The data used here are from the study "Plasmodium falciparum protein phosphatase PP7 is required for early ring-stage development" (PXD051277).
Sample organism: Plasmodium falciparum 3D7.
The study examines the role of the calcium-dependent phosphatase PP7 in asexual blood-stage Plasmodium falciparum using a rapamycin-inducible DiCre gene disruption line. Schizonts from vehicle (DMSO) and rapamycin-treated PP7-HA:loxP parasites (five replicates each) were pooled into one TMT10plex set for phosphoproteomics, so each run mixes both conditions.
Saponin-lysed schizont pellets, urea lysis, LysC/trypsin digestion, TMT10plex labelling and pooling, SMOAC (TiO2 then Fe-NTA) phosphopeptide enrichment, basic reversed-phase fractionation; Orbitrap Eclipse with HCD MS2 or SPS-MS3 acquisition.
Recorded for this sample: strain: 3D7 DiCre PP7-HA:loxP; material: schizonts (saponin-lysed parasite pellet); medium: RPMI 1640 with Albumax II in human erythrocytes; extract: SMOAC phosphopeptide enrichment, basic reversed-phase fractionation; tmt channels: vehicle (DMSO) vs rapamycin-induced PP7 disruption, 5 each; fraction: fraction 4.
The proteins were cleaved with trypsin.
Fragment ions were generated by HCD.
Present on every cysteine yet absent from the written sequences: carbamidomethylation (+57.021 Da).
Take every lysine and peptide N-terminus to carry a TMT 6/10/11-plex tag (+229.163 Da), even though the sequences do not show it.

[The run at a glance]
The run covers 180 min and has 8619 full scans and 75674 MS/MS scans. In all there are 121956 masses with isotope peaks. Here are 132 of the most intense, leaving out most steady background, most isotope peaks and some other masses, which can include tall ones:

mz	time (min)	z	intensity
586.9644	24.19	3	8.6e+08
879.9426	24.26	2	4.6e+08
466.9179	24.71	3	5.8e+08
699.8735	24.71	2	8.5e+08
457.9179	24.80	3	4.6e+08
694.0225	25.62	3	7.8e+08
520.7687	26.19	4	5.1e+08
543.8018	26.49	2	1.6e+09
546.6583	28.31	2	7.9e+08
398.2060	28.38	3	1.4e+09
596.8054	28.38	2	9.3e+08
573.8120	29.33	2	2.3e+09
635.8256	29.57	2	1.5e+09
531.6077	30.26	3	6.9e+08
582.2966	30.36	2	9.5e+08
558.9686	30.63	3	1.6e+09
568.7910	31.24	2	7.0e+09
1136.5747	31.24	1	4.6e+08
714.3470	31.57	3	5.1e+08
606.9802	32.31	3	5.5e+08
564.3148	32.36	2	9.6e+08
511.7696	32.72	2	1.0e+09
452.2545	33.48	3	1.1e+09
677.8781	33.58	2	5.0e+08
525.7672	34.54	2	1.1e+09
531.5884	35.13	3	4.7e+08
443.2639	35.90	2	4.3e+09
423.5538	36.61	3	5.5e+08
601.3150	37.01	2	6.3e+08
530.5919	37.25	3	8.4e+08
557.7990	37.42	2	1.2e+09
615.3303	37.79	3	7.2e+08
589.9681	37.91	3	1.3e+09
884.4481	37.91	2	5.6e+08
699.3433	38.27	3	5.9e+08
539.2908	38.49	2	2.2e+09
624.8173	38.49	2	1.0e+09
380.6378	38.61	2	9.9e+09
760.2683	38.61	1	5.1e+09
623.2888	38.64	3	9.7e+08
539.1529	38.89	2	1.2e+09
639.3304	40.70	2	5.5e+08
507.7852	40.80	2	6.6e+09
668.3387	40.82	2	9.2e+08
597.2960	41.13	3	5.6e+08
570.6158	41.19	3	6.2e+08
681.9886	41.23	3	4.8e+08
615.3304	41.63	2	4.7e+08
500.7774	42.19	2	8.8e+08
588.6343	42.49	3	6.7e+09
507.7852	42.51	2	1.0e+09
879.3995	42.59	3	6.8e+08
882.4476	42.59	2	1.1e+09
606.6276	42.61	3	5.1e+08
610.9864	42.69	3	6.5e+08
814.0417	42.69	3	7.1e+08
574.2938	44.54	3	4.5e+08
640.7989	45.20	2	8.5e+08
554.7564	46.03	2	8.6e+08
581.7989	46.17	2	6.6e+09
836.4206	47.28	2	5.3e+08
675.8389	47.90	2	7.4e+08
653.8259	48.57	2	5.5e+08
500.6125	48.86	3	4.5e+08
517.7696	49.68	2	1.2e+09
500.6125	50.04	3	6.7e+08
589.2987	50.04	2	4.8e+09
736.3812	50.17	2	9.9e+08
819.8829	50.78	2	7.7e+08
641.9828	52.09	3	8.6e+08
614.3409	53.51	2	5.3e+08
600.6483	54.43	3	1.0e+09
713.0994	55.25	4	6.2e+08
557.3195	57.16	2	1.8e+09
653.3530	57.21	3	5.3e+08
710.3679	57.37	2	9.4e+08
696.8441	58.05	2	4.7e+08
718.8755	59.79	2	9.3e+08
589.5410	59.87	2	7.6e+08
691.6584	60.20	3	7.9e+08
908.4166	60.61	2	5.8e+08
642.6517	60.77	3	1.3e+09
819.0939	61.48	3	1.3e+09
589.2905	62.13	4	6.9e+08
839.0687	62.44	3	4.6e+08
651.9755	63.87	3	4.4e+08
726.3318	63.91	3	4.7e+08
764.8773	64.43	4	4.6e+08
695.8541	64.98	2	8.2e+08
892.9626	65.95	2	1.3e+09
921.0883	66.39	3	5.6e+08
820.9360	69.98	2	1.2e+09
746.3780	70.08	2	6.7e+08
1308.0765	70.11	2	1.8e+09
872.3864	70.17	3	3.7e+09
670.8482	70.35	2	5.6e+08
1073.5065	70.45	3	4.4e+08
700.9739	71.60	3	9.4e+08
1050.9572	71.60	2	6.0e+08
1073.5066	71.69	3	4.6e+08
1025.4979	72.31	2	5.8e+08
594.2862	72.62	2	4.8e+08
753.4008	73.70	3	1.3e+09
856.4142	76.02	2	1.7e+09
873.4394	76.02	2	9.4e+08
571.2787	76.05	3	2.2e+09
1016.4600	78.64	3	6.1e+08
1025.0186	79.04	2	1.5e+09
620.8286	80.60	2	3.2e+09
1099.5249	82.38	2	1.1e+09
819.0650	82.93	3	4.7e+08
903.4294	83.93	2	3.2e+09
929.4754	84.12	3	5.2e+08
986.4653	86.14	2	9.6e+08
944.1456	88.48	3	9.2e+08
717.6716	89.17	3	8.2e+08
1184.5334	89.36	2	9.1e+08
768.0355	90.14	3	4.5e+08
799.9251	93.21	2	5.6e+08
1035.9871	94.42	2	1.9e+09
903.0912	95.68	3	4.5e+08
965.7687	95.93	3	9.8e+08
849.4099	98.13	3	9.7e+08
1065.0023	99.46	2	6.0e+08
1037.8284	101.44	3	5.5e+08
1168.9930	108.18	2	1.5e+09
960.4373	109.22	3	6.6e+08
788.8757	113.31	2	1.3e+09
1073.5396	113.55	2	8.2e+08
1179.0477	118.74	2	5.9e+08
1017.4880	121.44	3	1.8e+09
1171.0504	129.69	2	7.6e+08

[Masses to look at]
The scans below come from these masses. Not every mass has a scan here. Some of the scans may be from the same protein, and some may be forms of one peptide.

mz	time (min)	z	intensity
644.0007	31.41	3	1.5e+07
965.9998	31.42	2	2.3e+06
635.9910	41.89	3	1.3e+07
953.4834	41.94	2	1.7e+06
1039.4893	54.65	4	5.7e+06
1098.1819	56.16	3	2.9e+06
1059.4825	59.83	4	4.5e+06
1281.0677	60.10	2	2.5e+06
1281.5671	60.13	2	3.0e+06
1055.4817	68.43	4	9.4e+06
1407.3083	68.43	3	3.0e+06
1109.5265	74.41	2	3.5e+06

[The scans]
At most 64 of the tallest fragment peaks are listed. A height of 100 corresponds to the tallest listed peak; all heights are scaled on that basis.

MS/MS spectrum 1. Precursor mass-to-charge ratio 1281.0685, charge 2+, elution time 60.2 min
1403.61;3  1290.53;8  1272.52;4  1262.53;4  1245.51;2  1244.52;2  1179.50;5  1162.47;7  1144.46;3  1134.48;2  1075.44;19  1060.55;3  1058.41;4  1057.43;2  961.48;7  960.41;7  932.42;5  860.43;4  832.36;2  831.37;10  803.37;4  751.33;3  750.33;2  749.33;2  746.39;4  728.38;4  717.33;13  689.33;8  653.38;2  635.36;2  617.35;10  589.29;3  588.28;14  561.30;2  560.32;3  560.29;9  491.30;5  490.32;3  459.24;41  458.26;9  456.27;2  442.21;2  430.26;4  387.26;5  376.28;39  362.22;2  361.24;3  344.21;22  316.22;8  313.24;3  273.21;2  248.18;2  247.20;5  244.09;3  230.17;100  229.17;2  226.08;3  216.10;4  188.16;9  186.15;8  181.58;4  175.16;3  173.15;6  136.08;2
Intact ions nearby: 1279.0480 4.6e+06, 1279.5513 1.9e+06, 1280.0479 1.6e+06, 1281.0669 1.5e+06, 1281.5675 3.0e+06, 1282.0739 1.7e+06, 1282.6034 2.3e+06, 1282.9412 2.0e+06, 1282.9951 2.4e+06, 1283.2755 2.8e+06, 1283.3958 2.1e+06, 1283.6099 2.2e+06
Peak identities: 376.28 -> y1 +K; 491.30 -> y2 +D; 344.21 -> b1 +N; 459.24 -> b2 +D; 588.28 -> b3 +E; 717.33 -> b4 +E; 831.37 -> b5 +N; 960.41 -> b6 +E; 1075.44 -> b7 +D; 1162.47 -> b8 +S; 1290.53 -> b9 +Q; 1403.61 -> b10 +L; 560.32 -> y3-H3PO4; 617.35 -> y4-H3PO4; 746.39 -> y5-H3PO4; 860.43 -> y6-H3PO4; 961.48 -> y7-H3PO4; 1060.55 -> y8-H3PO4; 442.21 -> b2-NH3; 1057.43 -> b7-H2O; 1058.41 -> b7-NH3; 1144.46 -> b8-H2O; 1272.52 -> b9-H2O; 316.22 -> a1; 560.29 -> a3; 689.33 -> a4; 803.37 -> a5; 932.42 -> a6; 1134.48 -> a8; 1262.53 -> a9; 216.10 -> internal SQ; 226.08 -> internal EN-H2O; 244.09 -> internal EN; 230.17 -> tag ion
Suggested sequence: NDEENEDSQLVTNEGS(+79.97)DK [0.95]
Protein: Kelch domain-containing protein, putative (PF3D7_1468100, Q8IKF6)

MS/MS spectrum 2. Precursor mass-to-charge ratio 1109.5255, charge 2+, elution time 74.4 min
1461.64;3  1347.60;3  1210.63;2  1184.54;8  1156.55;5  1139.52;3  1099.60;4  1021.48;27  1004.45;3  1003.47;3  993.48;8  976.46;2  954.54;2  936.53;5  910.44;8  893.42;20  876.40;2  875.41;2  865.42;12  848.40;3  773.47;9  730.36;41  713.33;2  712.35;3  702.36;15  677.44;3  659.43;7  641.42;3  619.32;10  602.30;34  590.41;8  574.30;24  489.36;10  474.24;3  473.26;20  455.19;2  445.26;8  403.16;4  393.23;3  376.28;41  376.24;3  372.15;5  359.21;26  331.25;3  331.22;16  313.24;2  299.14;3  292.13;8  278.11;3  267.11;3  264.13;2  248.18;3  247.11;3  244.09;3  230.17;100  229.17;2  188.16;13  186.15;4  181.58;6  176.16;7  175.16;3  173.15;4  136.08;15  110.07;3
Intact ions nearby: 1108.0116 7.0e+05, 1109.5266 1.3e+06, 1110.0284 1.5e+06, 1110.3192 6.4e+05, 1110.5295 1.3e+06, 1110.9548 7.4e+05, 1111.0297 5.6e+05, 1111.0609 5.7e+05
Peak identities: 376.28 -> y1 +K; 489.36 -> y2 +I; 590.41 -> y3 +T; 359.21 -> b1 +E; 473.26 -> b2 +N; 602.30 -> b3 +E; 730.36 -> b4 +Q; 893.42 -> b5 +Y; 1021.48 -> b6 +Q; 1184.54 -> b7 +Y; 1347.60 -> b8 +Y; 1461.64 -> b9 +N; 659.43 -> y4-H3PO4; 773.47 -> y5-H3PO4; 936.53 -> y6-H3PO4; 1099.60 -> y7-H3PO4; 712.35 -> b4-H2O; 713.33 -> b4-NH3; 875.41 -> b5-H2O; 876.40 -> b5-NH3; 1003.47 -> b6-H2O; 1004.45 -> b6-NH3; 331.22 -> a1; 445.26 -> a2; 574.30 -> a3; 702.36 -> a4; 865.42 -> a5; 993.48 -> a6; 1156.55 -> a7; 244.09 -> internal NE; 264.13 -> internal QY-CO; 278.11 -> internal YN; 292.13 -> internal QY; 372.15 -> internal NEQ; 455.19 -> internal YQY; 136.08 -> immonium Y; 230.17 -> tag ion
Suggested sequence: ENEQYQYYNS(+79.97)TIK [0.98]
Protein: Kelch domain-containing protein, putative (PF3D7_1468100, Q8IKF6)

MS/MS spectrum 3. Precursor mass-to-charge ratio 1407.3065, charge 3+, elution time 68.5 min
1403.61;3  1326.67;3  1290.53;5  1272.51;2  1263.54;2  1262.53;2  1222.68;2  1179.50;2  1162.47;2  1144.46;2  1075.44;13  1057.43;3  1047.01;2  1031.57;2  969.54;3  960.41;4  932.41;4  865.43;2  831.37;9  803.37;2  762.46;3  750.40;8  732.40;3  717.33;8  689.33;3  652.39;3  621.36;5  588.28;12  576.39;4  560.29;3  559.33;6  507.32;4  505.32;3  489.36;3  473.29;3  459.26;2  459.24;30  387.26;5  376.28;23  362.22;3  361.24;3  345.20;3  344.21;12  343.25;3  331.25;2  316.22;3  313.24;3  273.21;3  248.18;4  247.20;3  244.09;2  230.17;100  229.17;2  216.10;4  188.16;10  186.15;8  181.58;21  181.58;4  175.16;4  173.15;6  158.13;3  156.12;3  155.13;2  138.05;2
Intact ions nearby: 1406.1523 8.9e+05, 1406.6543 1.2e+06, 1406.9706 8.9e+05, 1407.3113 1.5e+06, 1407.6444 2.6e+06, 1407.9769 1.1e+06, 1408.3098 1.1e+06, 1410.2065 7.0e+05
Peak identities: 376.28 -> y1 +K; 507.32 -> y2 +M; 621.36 -> y3 +N; 750.40 -> y4 +E; 865.43 -> y5 +D; 1222.68 -> y6 +K; 344.21 -> b1 +N; 459.24 -> b2 +D; 588.28 -> b3 +E; 717.33 -> b4 +E; 831.37 -> b5 +N; 960.41 -> b6 +E; 1075.44 -> b7 +D; 1162.47 -> b8 +S; 1290.53 -> b9 +Q; 1403.61 -> b10 +L; 732.40 -> y4-H2O; 1057.43 -> b7-H2O; 1144.46 -> b8-H2O; 1272.51 -> b9-H2O; 316.22 -> a1; 560.29 -> a3; 689.33 -> a4; 803.37 -> a5; 932.41 -> a6; 1262.53 -> a9; 230.17 -> tag ion
Suggested sequence: NDEENEDSQLVTNEGSDKDAS(+79.97)T(+79.97)KDENMK as its M+1 isotope [0.25]; or NDEENEDSQLVT(+79.97)NEGS(+79.97)DKDASTKDENMK as its M+1 isotope [0.25]; or NDEENEDSQLVTNEGS(+79.97)DKDAS(+79.97)TKDENMK as its M+1 isotope [0.20]; or NDEENEDSQLVT(+79.97)NEGSDKDAS(+79.97)TKDENMK as its M+1 isotope [0.15]; or none of these [0.15]
Same sequence; the site is what is uncertain.
Protein: Kelch domain-containing protein, putative (PF3D7_1468100, Q8IKF6), if the peptide is right

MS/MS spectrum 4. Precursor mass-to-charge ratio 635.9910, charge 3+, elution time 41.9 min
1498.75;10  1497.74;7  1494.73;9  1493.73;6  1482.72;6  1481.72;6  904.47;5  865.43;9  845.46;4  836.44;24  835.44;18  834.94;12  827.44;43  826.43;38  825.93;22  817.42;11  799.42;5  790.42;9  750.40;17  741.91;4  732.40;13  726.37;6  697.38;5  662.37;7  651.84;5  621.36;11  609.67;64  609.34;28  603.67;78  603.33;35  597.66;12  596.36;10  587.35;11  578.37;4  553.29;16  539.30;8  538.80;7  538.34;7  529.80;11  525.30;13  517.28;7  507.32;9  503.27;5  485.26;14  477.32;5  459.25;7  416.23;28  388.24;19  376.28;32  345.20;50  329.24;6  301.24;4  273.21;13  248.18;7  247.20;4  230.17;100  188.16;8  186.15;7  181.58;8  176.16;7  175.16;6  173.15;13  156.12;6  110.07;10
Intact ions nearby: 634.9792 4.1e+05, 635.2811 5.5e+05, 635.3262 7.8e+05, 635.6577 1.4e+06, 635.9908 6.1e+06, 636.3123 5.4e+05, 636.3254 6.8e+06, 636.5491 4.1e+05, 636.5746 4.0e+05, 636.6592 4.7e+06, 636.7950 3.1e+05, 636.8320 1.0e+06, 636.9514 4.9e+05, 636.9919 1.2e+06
Peak identities: 376.28 -> y1 +K; 507.32 -> y2 +M; 621.36 -> y3 +N; 750.40 -> y4 +E; 865.43 -> y5 +D; 662.37 -> y7 2+ +TK; 345.20 -> b1 +D; 416.23 -> b2 +A; 732.40 -> y4-H2O; 485.26 -> b3-H3PO4; 529.80 -> b6-H3PO4 2+; 388.24 -> a2; 603.33 -> prec-H3PO4 3+; 230.17 -> tag ion
Suggested sequence: DAS(+79.97)TKDENMK [0.85]; or DAST(+79.97)KDENMK [0.15]
Same sequence; the site is what is uncertain.
Protein: Kelch domain-containing protein, putative (PF3D7_1468100, Q8IKF6)

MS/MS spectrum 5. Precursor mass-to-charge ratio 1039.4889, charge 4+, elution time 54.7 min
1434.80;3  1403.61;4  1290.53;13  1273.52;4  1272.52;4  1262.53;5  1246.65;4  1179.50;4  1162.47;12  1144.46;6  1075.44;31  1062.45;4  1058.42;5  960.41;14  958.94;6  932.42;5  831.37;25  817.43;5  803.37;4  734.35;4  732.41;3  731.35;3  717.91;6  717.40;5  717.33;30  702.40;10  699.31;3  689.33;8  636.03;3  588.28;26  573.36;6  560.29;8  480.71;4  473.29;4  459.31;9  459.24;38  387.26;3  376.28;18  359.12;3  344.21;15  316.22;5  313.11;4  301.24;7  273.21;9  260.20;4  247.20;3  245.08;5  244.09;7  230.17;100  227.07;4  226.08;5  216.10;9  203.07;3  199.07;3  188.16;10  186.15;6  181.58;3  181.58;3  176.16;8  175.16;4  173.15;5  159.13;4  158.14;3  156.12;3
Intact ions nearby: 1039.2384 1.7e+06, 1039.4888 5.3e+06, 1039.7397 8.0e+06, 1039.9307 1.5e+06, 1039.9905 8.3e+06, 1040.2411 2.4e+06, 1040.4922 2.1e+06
Peak identities: 376.28 -> y1 +K; 344.21 -> b1 +N; 459.24 -> b2 +D; 588.28 -> b3 +E; 717.33 -> b4 +E; 831.37 -> b5 +N; 960.41 -> b6 +E; 1075.44 -> b7 +D; 1162.47 -> b8 +S; 1290.53 -> b9 +Q; 1403.61 -> b10 +L; 459.31 -> y2-CH4SO; 573.36 -> y3-CH4SO; 702.40 -> y4-CH4SO; 817.43 -> y5-CH4SO; 699.31 -> b4-H2O; 1058.42 -> b7-NH3; 1144.46 -> b8-H2O; 1272.52 -> b9-H2O; 316.22 -> a1; 560.29 -> a3; 689.33 -> a4; 803.37 -> a5; 932.42 -> a6; 1262.53 -> a9; 203.07 -> internal DS; 216.10 -> internal SQ; 226.08 -> internal EN-H2O; 227.07 -> internal DE-H2O; 244.09 -> internal EN; 245.08 -> internal DE; 359.12 -> internal NED; 473.29 -> internal DK; 230.17 -> tag ion; 1273.52 -> b9-H2O iso1
Suggested sequence: NDEENEDSQLVTNEGS(+79.97)DKDASTKDENM(+15.99)K [0.30]; or NDEENEDSQLVTNEGSDKDAS(+79.97)TKDENM(+15.99)K [0.20]; or NDEENEDSQLVT(+79.97)NEGSDKDASTKDENM(+15.99)K [0.20]; or NDEENEDSQLVTNEGSDKDAST(+79.97)KDENM(+15.99)K [0.15]
Same sequence; the site is what is uncertain.
Protein: Kelch domain-containing protein, putative (PF3D7_1468100, Q8IKF6)

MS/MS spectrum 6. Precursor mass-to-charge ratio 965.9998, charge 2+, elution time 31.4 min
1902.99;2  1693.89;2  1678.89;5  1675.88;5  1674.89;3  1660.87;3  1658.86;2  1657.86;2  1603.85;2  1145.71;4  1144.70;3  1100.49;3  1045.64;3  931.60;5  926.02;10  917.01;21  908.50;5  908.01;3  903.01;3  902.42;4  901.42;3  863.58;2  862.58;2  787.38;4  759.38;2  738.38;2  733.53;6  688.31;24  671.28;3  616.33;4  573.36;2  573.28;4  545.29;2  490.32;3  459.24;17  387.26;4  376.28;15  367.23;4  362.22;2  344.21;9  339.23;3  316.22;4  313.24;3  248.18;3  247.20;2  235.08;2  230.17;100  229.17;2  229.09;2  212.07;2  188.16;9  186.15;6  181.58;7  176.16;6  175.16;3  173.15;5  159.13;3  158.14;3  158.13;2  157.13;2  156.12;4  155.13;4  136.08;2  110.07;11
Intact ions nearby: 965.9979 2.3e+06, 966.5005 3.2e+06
Peak identities: 376.28 -> y1 +K; 733.53 -> y2 +K; 862.58 -> y3 +E; 344.21 -> b1 +N; 459.24 -> b2 +D; 573.28 -> b3 +N; 688.31 -> b4 +D; 787.38 -> b5 +V; 901.42 -> b6 +N; 931.60 -> y4-H3PO4; 1045.64 -> y5-H3PO4; 1144.70 -> y6-H3PO4; 671.28 -> b4-NH3; 316.22 -> a1; 545.29 -> a3; 759.38 -> a5; 230.17 -> tag ion; 863.58 -> y3 iso1; 902.42 -> b6 iso1; 1145.71 -> y6-H3PO4 iso1
Suggested sequence: NDNDVNS(+79.97)EKK as its M+1 isotope [0.99]
Protein: Kelch domain-containing protein, putative (PF3D7_1468100, Q8IKF6)

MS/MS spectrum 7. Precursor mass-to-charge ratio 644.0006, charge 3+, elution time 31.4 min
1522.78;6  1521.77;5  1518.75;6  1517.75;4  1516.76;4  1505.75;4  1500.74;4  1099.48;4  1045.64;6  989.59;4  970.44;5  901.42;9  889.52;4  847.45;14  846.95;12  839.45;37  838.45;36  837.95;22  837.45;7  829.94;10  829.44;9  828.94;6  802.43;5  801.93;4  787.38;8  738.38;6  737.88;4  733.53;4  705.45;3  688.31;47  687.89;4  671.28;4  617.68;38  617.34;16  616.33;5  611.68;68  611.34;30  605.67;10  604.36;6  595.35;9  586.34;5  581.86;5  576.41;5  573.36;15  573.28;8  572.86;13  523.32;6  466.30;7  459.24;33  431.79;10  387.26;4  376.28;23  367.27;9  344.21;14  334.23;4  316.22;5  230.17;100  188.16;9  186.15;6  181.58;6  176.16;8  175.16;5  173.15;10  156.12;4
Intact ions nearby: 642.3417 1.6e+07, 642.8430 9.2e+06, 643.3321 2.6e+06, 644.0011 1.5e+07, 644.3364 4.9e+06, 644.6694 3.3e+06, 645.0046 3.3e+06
Peak identities: 376.28 -> y1 +K; 733.53 -> y2 +K; 367.27 -> y2 2+; 431.79 -> y3 2+ +E; 344.21 -> b1 +N; 459.24 -> b2 +D; 573.28 -> b3 +N; 688.31 -> b4 +D; 787.38 -> b5 +V; 901.42 -> b6 +N; 466.30 -> y4-H3PO4 2+; 1045.64 -> y5-H3PO4; 523.32 -> y5-H3PO4 2+; 572.86 -> y6-H3PO4 2+; 671.28 -> b4-NH3; 970.44 -> b7-H3PO4; 1099.48 -> b8-H3PO4; 316.22 -> a1; 611.34 -> prec-H3PO4 3+; 230.17 -> tag ion; 573.36 -> y6-H3PO4 2+ iso1
Suggested sequence: NDNDVNS(+79.97)EKK [0.99]
Protein: Kelch domain-containing protein, putative (PF3D7_1468100, Q8IKF6)

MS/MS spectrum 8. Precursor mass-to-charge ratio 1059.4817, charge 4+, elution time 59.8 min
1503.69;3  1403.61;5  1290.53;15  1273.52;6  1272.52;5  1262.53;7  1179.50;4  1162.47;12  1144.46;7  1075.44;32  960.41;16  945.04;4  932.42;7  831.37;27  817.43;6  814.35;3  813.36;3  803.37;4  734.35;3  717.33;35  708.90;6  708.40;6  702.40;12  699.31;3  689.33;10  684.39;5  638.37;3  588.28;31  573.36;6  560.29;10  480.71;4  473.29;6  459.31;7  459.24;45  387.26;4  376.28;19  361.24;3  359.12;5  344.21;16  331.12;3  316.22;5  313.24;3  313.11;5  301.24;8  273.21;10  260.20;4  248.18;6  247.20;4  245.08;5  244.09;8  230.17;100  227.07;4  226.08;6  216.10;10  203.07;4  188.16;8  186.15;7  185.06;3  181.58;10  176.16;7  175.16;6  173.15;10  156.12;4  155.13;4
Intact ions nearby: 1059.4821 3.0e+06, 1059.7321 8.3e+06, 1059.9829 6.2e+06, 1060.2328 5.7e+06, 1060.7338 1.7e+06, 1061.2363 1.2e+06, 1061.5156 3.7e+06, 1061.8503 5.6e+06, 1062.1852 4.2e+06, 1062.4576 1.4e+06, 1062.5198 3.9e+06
Peak identities: 376.28 -> y1 +K; 344.21 -> b1 +N; 459.24 -> b2 +D; 588.28 -> b3 +E; 717.33 -> b4 +E; 831.37 -> b5 +N; 960.41 -> b6 +E; 1075.44 -> b7 +D; 1162.47 -> b8 +S; 1290.53 -> b9 +Q; 1403.61 -> b10 +L; 459.31 -> y2-CH4SO; 573.36 -> y3-CH4SO; 702.40 -> y4-CH4SO; 817.43 -> y5-CH4SO; 699.31 -> b4-H2O; 813.36 -> b5-H2O; 814.35 -> b5-NH3; 1144.46 -> b8-H2O; 1272.52 -> b9-H2O; 316.22 -> a1; 560.29 -> a3; 689.33 -> a4; 803.37 -> a5; 932.42 -> a6; 1262.53 -> a9; 185.06 -> internal DS-H2O; 203.07 -> internal DS; 216.10 -> internal SQ; 226.08 -> internal EN-H2O; 227.07 -> internal DE-H2O; 244.09 -> internal EN; 245.08 -> internal DE; 313.11 -> internal DSQ-H2O; 331.12 -> internal DSQ; 359.12 -> internal NED; 473.29 -> internal DK; 230.17 -> tag ion; 1273.52 -> b9-H2O iso1
Suggested sequence: NDEENEDSQLVTNEGS(+79.97)DKDAS(+79.97)TKDENM(+15.99)K [0.20]; or NDEENEDSQLVT(+79.97)NEGS(+79.97)DKDASTKDENM(+15.99)K [0.20]; or NDEENEDSQLVT(+79.97)NEGSDKDAS(+79.97)TKDENM(+15.99)K [0.15]; or NDEENEDSQLVTNEGS(+79.97)DKDAST(+79.97)KDENM(+15.99)K [0.15]; or none of these [0.30]
Same sequence; the site is what is uncertain.
Protein: Kelch domain-containing protein, putative (PF3D7_1468100, Q8IKF6), if the peptide is right

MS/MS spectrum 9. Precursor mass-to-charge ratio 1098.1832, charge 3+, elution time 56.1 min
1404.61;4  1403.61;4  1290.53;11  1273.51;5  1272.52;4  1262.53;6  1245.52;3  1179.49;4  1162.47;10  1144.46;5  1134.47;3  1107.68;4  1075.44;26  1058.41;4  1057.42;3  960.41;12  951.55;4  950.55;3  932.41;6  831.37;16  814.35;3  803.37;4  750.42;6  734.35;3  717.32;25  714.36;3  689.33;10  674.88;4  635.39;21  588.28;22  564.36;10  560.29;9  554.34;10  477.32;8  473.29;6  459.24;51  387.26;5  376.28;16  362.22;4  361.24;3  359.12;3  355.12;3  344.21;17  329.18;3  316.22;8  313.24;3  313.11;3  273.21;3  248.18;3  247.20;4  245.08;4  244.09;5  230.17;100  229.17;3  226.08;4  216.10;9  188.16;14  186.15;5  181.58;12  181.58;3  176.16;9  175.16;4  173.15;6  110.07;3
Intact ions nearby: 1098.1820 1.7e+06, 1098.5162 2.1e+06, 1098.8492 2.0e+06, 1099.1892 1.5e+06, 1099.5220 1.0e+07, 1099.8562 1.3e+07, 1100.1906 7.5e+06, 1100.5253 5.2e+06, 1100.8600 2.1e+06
Compared with scan 1, this peptide measures about 731.41 Da heavier. Shared peaks include scan 1's b4, b5, b6, b7, b8, b9, b10 and y1.
Peak identities: 376.28 -> y1 +K; 477.32 -> y2 +T; 564.36 -> y3 +S; 635.39 -> y4 +A; 750.42 -> y5 +D; 1107.68 -> y6 +K; 554.34 -> y6 2+; 344.21 -> b1 +N; 459.24 -> b2 +D; 588.28 -> b3 +E; 717.32 -> b4 +E; 831.37 -> b5 +N; 960.41 -> b6 +E; 1075.44 -> b7 +D; 1162.47 -> b8 +S; 1290.53 -> b9 +Q; 1403.61 -> b10 +L; 674.88 -> y9-H3PO4 2+; 814.35 -> b5-NH3; 1057.42 -> b7-H2O; 1058.41 -> b7-NH3; 1144.46 -> b8-H2O; 1272.52 -> b9-H2O; 1273.51 -> b9-NH3; 316.22 -> a1; 560.29 -> a3; 689.33 -> a4; 803.37 -> a5; 932.41 -> a6; 1134.47 -> a8; 1262.53 -> a9; 216.10 -> internal SQ; 226.08 -> internal EN-H2O; 244.09 -> internal EN; 245.08 -> internal DE; 329.18 -> internal SQL; 359.12 -> internal NED; 473.29 -> internal DK; 230.17 -> tag ion; 1404.61 -> b10 iso1
Suggested sequence: NDEENEDSQLVTNEGS(+79.97)DKDASTK [0.90]; or NDEENEDSQLVT(+79.97)NEGSDKDASTK [0.05]
Same sequence; the site is what is uncertain.
Protein: Kelch domain-containing protein, putative (PF3D7_1468100, Q8IKF6)

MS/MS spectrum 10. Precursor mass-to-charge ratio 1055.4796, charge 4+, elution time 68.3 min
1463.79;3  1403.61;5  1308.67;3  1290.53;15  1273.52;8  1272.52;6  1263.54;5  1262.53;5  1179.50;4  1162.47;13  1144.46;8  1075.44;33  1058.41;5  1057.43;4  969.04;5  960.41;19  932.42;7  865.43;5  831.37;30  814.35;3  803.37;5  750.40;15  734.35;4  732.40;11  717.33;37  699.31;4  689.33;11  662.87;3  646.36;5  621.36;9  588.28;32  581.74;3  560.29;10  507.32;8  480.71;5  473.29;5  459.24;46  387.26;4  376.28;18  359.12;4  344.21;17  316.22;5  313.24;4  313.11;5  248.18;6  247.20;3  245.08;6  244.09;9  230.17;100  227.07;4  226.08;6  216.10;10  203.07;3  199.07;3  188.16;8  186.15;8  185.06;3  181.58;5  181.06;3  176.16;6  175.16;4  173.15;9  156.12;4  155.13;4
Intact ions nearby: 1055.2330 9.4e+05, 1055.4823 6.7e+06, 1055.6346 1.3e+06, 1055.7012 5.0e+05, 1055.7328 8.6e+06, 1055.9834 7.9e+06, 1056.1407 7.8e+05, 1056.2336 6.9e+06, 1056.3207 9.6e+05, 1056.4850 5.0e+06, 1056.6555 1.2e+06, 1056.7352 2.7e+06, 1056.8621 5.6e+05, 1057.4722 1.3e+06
Peak identities: 376.28 -> y1 +K; 507.32 -> y2 +M; 621.36 -> y3 +N; 750.40 -> y4 +E; 865.43 -> y5 +D; 344.21 -> b1 +N; 459.24 -> b2 +D; 588.28 -> b3 +E; 717.33 -> b4 +E; 831.37 -> b5 +N; 960.41 -> b6 +E; 1075.44 -> b7 +D; 1162.47 -> b8 +S; 1290.53 -> b9 +Q; 1403.61 -> b10 +L; 732.40 -> y4-H2O; 1463.79 -> y9-H3PO4; 699.31 -> b4-H2O; 814.35 -> b5-NH3; 1057.43 -> b7-H2O; 1058.41 -> b7-NH3; 1144.46 -> b8-H2O; 1272.52 -> b9-H2O; 316.22 -> a1; 560.29 -> a3; 689.33 -> a4; 803.37 -> a5; 932.42 -> a6; 1262.53 -> a9; 185.06 -> internal DS-H2O; 203.07 -> internal DS; 216.10 -> internal SQ; 226.08 -> internal EN-H2O; 227.07 -> internal DE-H2O; 244.09 -> internal EN; 245.08 -> internal DE; 359.12 -> internal NED; 473.29 -> internal DK; 230.17 -> tag ion; 1263.54 -> a9 iso1; 1273.52 -> b9-H2O iso1
Suggested sequence: NDEENEDSQLVTNEGS(+79.97)DKDAS(+79.97)TKDENMK [0.40]; or NDEENEDSQLVT(+79.97)NEGSDKDAS(+79.97)TKDENMK [0.25]; or NDEENEDSQLVTNEGS(+79.97)DKDAST(+79.97)KDENMK [0.10]; or NDEENEDSQLVT(+79.97)NEGSDKDAST(+79.97)KDENMK [0.10]
Same sequence; the site is what is uncertain.
Protein: Kelch domain-containing protein, putative (PF3D7_1468100, Q8IKF6)

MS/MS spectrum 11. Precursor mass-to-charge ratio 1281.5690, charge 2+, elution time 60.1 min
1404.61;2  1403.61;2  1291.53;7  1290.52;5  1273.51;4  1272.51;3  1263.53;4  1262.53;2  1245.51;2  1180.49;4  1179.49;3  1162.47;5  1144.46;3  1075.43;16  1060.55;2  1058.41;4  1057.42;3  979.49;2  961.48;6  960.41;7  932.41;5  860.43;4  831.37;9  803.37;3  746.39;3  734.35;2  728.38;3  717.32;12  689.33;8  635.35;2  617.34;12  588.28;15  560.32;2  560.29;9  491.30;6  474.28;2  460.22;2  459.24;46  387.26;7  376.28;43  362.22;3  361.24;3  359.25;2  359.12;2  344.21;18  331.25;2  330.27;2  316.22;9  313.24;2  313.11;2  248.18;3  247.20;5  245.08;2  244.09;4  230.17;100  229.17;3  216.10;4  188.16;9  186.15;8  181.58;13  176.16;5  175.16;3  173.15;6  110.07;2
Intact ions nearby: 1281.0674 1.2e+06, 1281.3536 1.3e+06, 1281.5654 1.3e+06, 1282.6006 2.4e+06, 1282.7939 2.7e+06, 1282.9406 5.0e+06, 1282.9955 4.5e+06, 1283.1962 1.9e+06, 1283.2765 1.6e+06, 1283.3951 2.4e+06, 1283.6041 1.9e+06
Peak identities: 376.28 -> y1 +K; 491.30 -> y2 +D; 344.21 -> b1 +N; 459.24 -> b2 +D; 588.28 -> b3 +E; 717.32 -> b4 +E; 831.37 -> b5 +N; 960.41 -> b6 +E; 1075.43 -> b7 +D; 1162.47 -> b8 +S; 1290.52 -> b9 +Q; 1403.61 -> b10 +L; 359.25 -> y1-NH3; 474.28 -> y2-NH3; 560.32 -> y3-H3PO4; 617.34 -> y4-H3PO4; 746.39 -> y5-H3PO4; 860.43 -> y6-H3PO4; 961.48 -> y7-H3PO4; 1060.55 -> y8-H3PO4; 1057.42 -> b7-H2O; 1058.41 -> b7-NH3; 1144.46 -> b8-H2O; 1272.51 -> b9-H2O; 1273.51 -> b9-NH3; 316.22 -> a1; 560.29 -> a3; 689.33 -> a4; 803.37 -> a5; 932.41 -> a6; 1262.53 -> a9; 216.10 -> internal SQ; 244.09 -> internal EN; 245.08 -> internal DE; 359.12 -> internal NED; 230.17 -> tag ion; 1263.53 -> a9 iso1; 1291.53 -> b9 iso1; 1404.61 -> b10 iso1
Suggested sequence: NDEENEDSQLVTNEGS(+79.97)DK as its M+1 isotope [0.80]; or NDEENEDSQLVT(+79.97)NEGSDK as its M+1 isotope [0.15]
Same sequence; the site is what is uncertain.
Protein: Kelch domain-containing protein, putative (PF3D7_1468100, Q8IKF6)

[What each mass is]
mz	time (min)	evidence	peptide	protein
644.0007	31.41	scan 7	NDNDVNS(+79.97)EKK	Kelch domain-containing protein, putative (Q8IKF6)
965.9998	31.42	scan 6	NDNDVNS(+79.97)EKK as its M+1 isotope	Kelch domain-containing protein, putative (Q8IKF6)
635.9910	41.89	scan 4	DAS(+79.97)TKDENMK (site uncertain)	Kelch domain-containing protein, putative (Q8IKF6)
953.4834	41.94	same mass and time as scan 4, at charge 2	DAS(+79.97)TKDENMK (site uncertain)	Kelch domain-containing protein, putative (Q8IKF6)
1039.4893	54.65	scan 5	NDEENEDSQLVTNEGS(+79.97)DKDASTKDENM(+15.99)K (site uncertain)	Kelch domain-containing protein, putative (Q8IKF6)
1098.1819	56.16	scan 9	NDEENEDSQLVTNEGS(+79.97)DKDASTK (site uncertain)	Kelch domain-containing protein, putative (Q8IKF6)
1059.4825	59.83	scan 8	NDEENEDSQLVTNEGS(+79.97)DKDAS(+79.97)TKDENM(+15.99)K (only a guess)	Kelch domain-containing protein, putative (Q8IKF6), if the peptide is right
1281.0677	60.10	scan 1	NDEENEDSQLVTNEGS(+79.97)DK	Kelch domain-containing protein, putative (Q8IKF6)
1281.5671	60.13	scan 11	NDEENEDSQLVTNEGS(+79.97)DK as its M+1 isotope (site uncertain)	Kelch domain-containing protein, putative (Q8IKF6)
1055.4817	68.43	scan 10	NDEENEDSQLVTNEGS(+79.97)DKDAS(+79.97)TKDENMK (site uncertain)	Kelch domain-containing protein, putative (Q8IKF6)
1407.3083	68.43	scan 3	NDEENEDSQLVTNEGSDKDAS(+79.97)T(+79.97)KDENMK as its M+1 isotope (only a guess)	Kelch domain-containing protein, putative (Q8IKF6), if the peptide is right
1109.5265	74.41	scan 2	ENEQYQYYNS(+79.97)TIK	Kelch domain-containing protein, putative (Q8IKF6)

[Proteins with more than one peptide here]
- Scans 1, 2, 4, 5, 6, 7, 9, 10 and 11: 6 peptides of Kelch domain-containing protein, putative (PF3D7_1468100, Q8IKF6). These scans cover residues 1705-1732, 1768-1780 and 1850-1859 of its 2558 residues. Scans 3 and 8 may belong here too.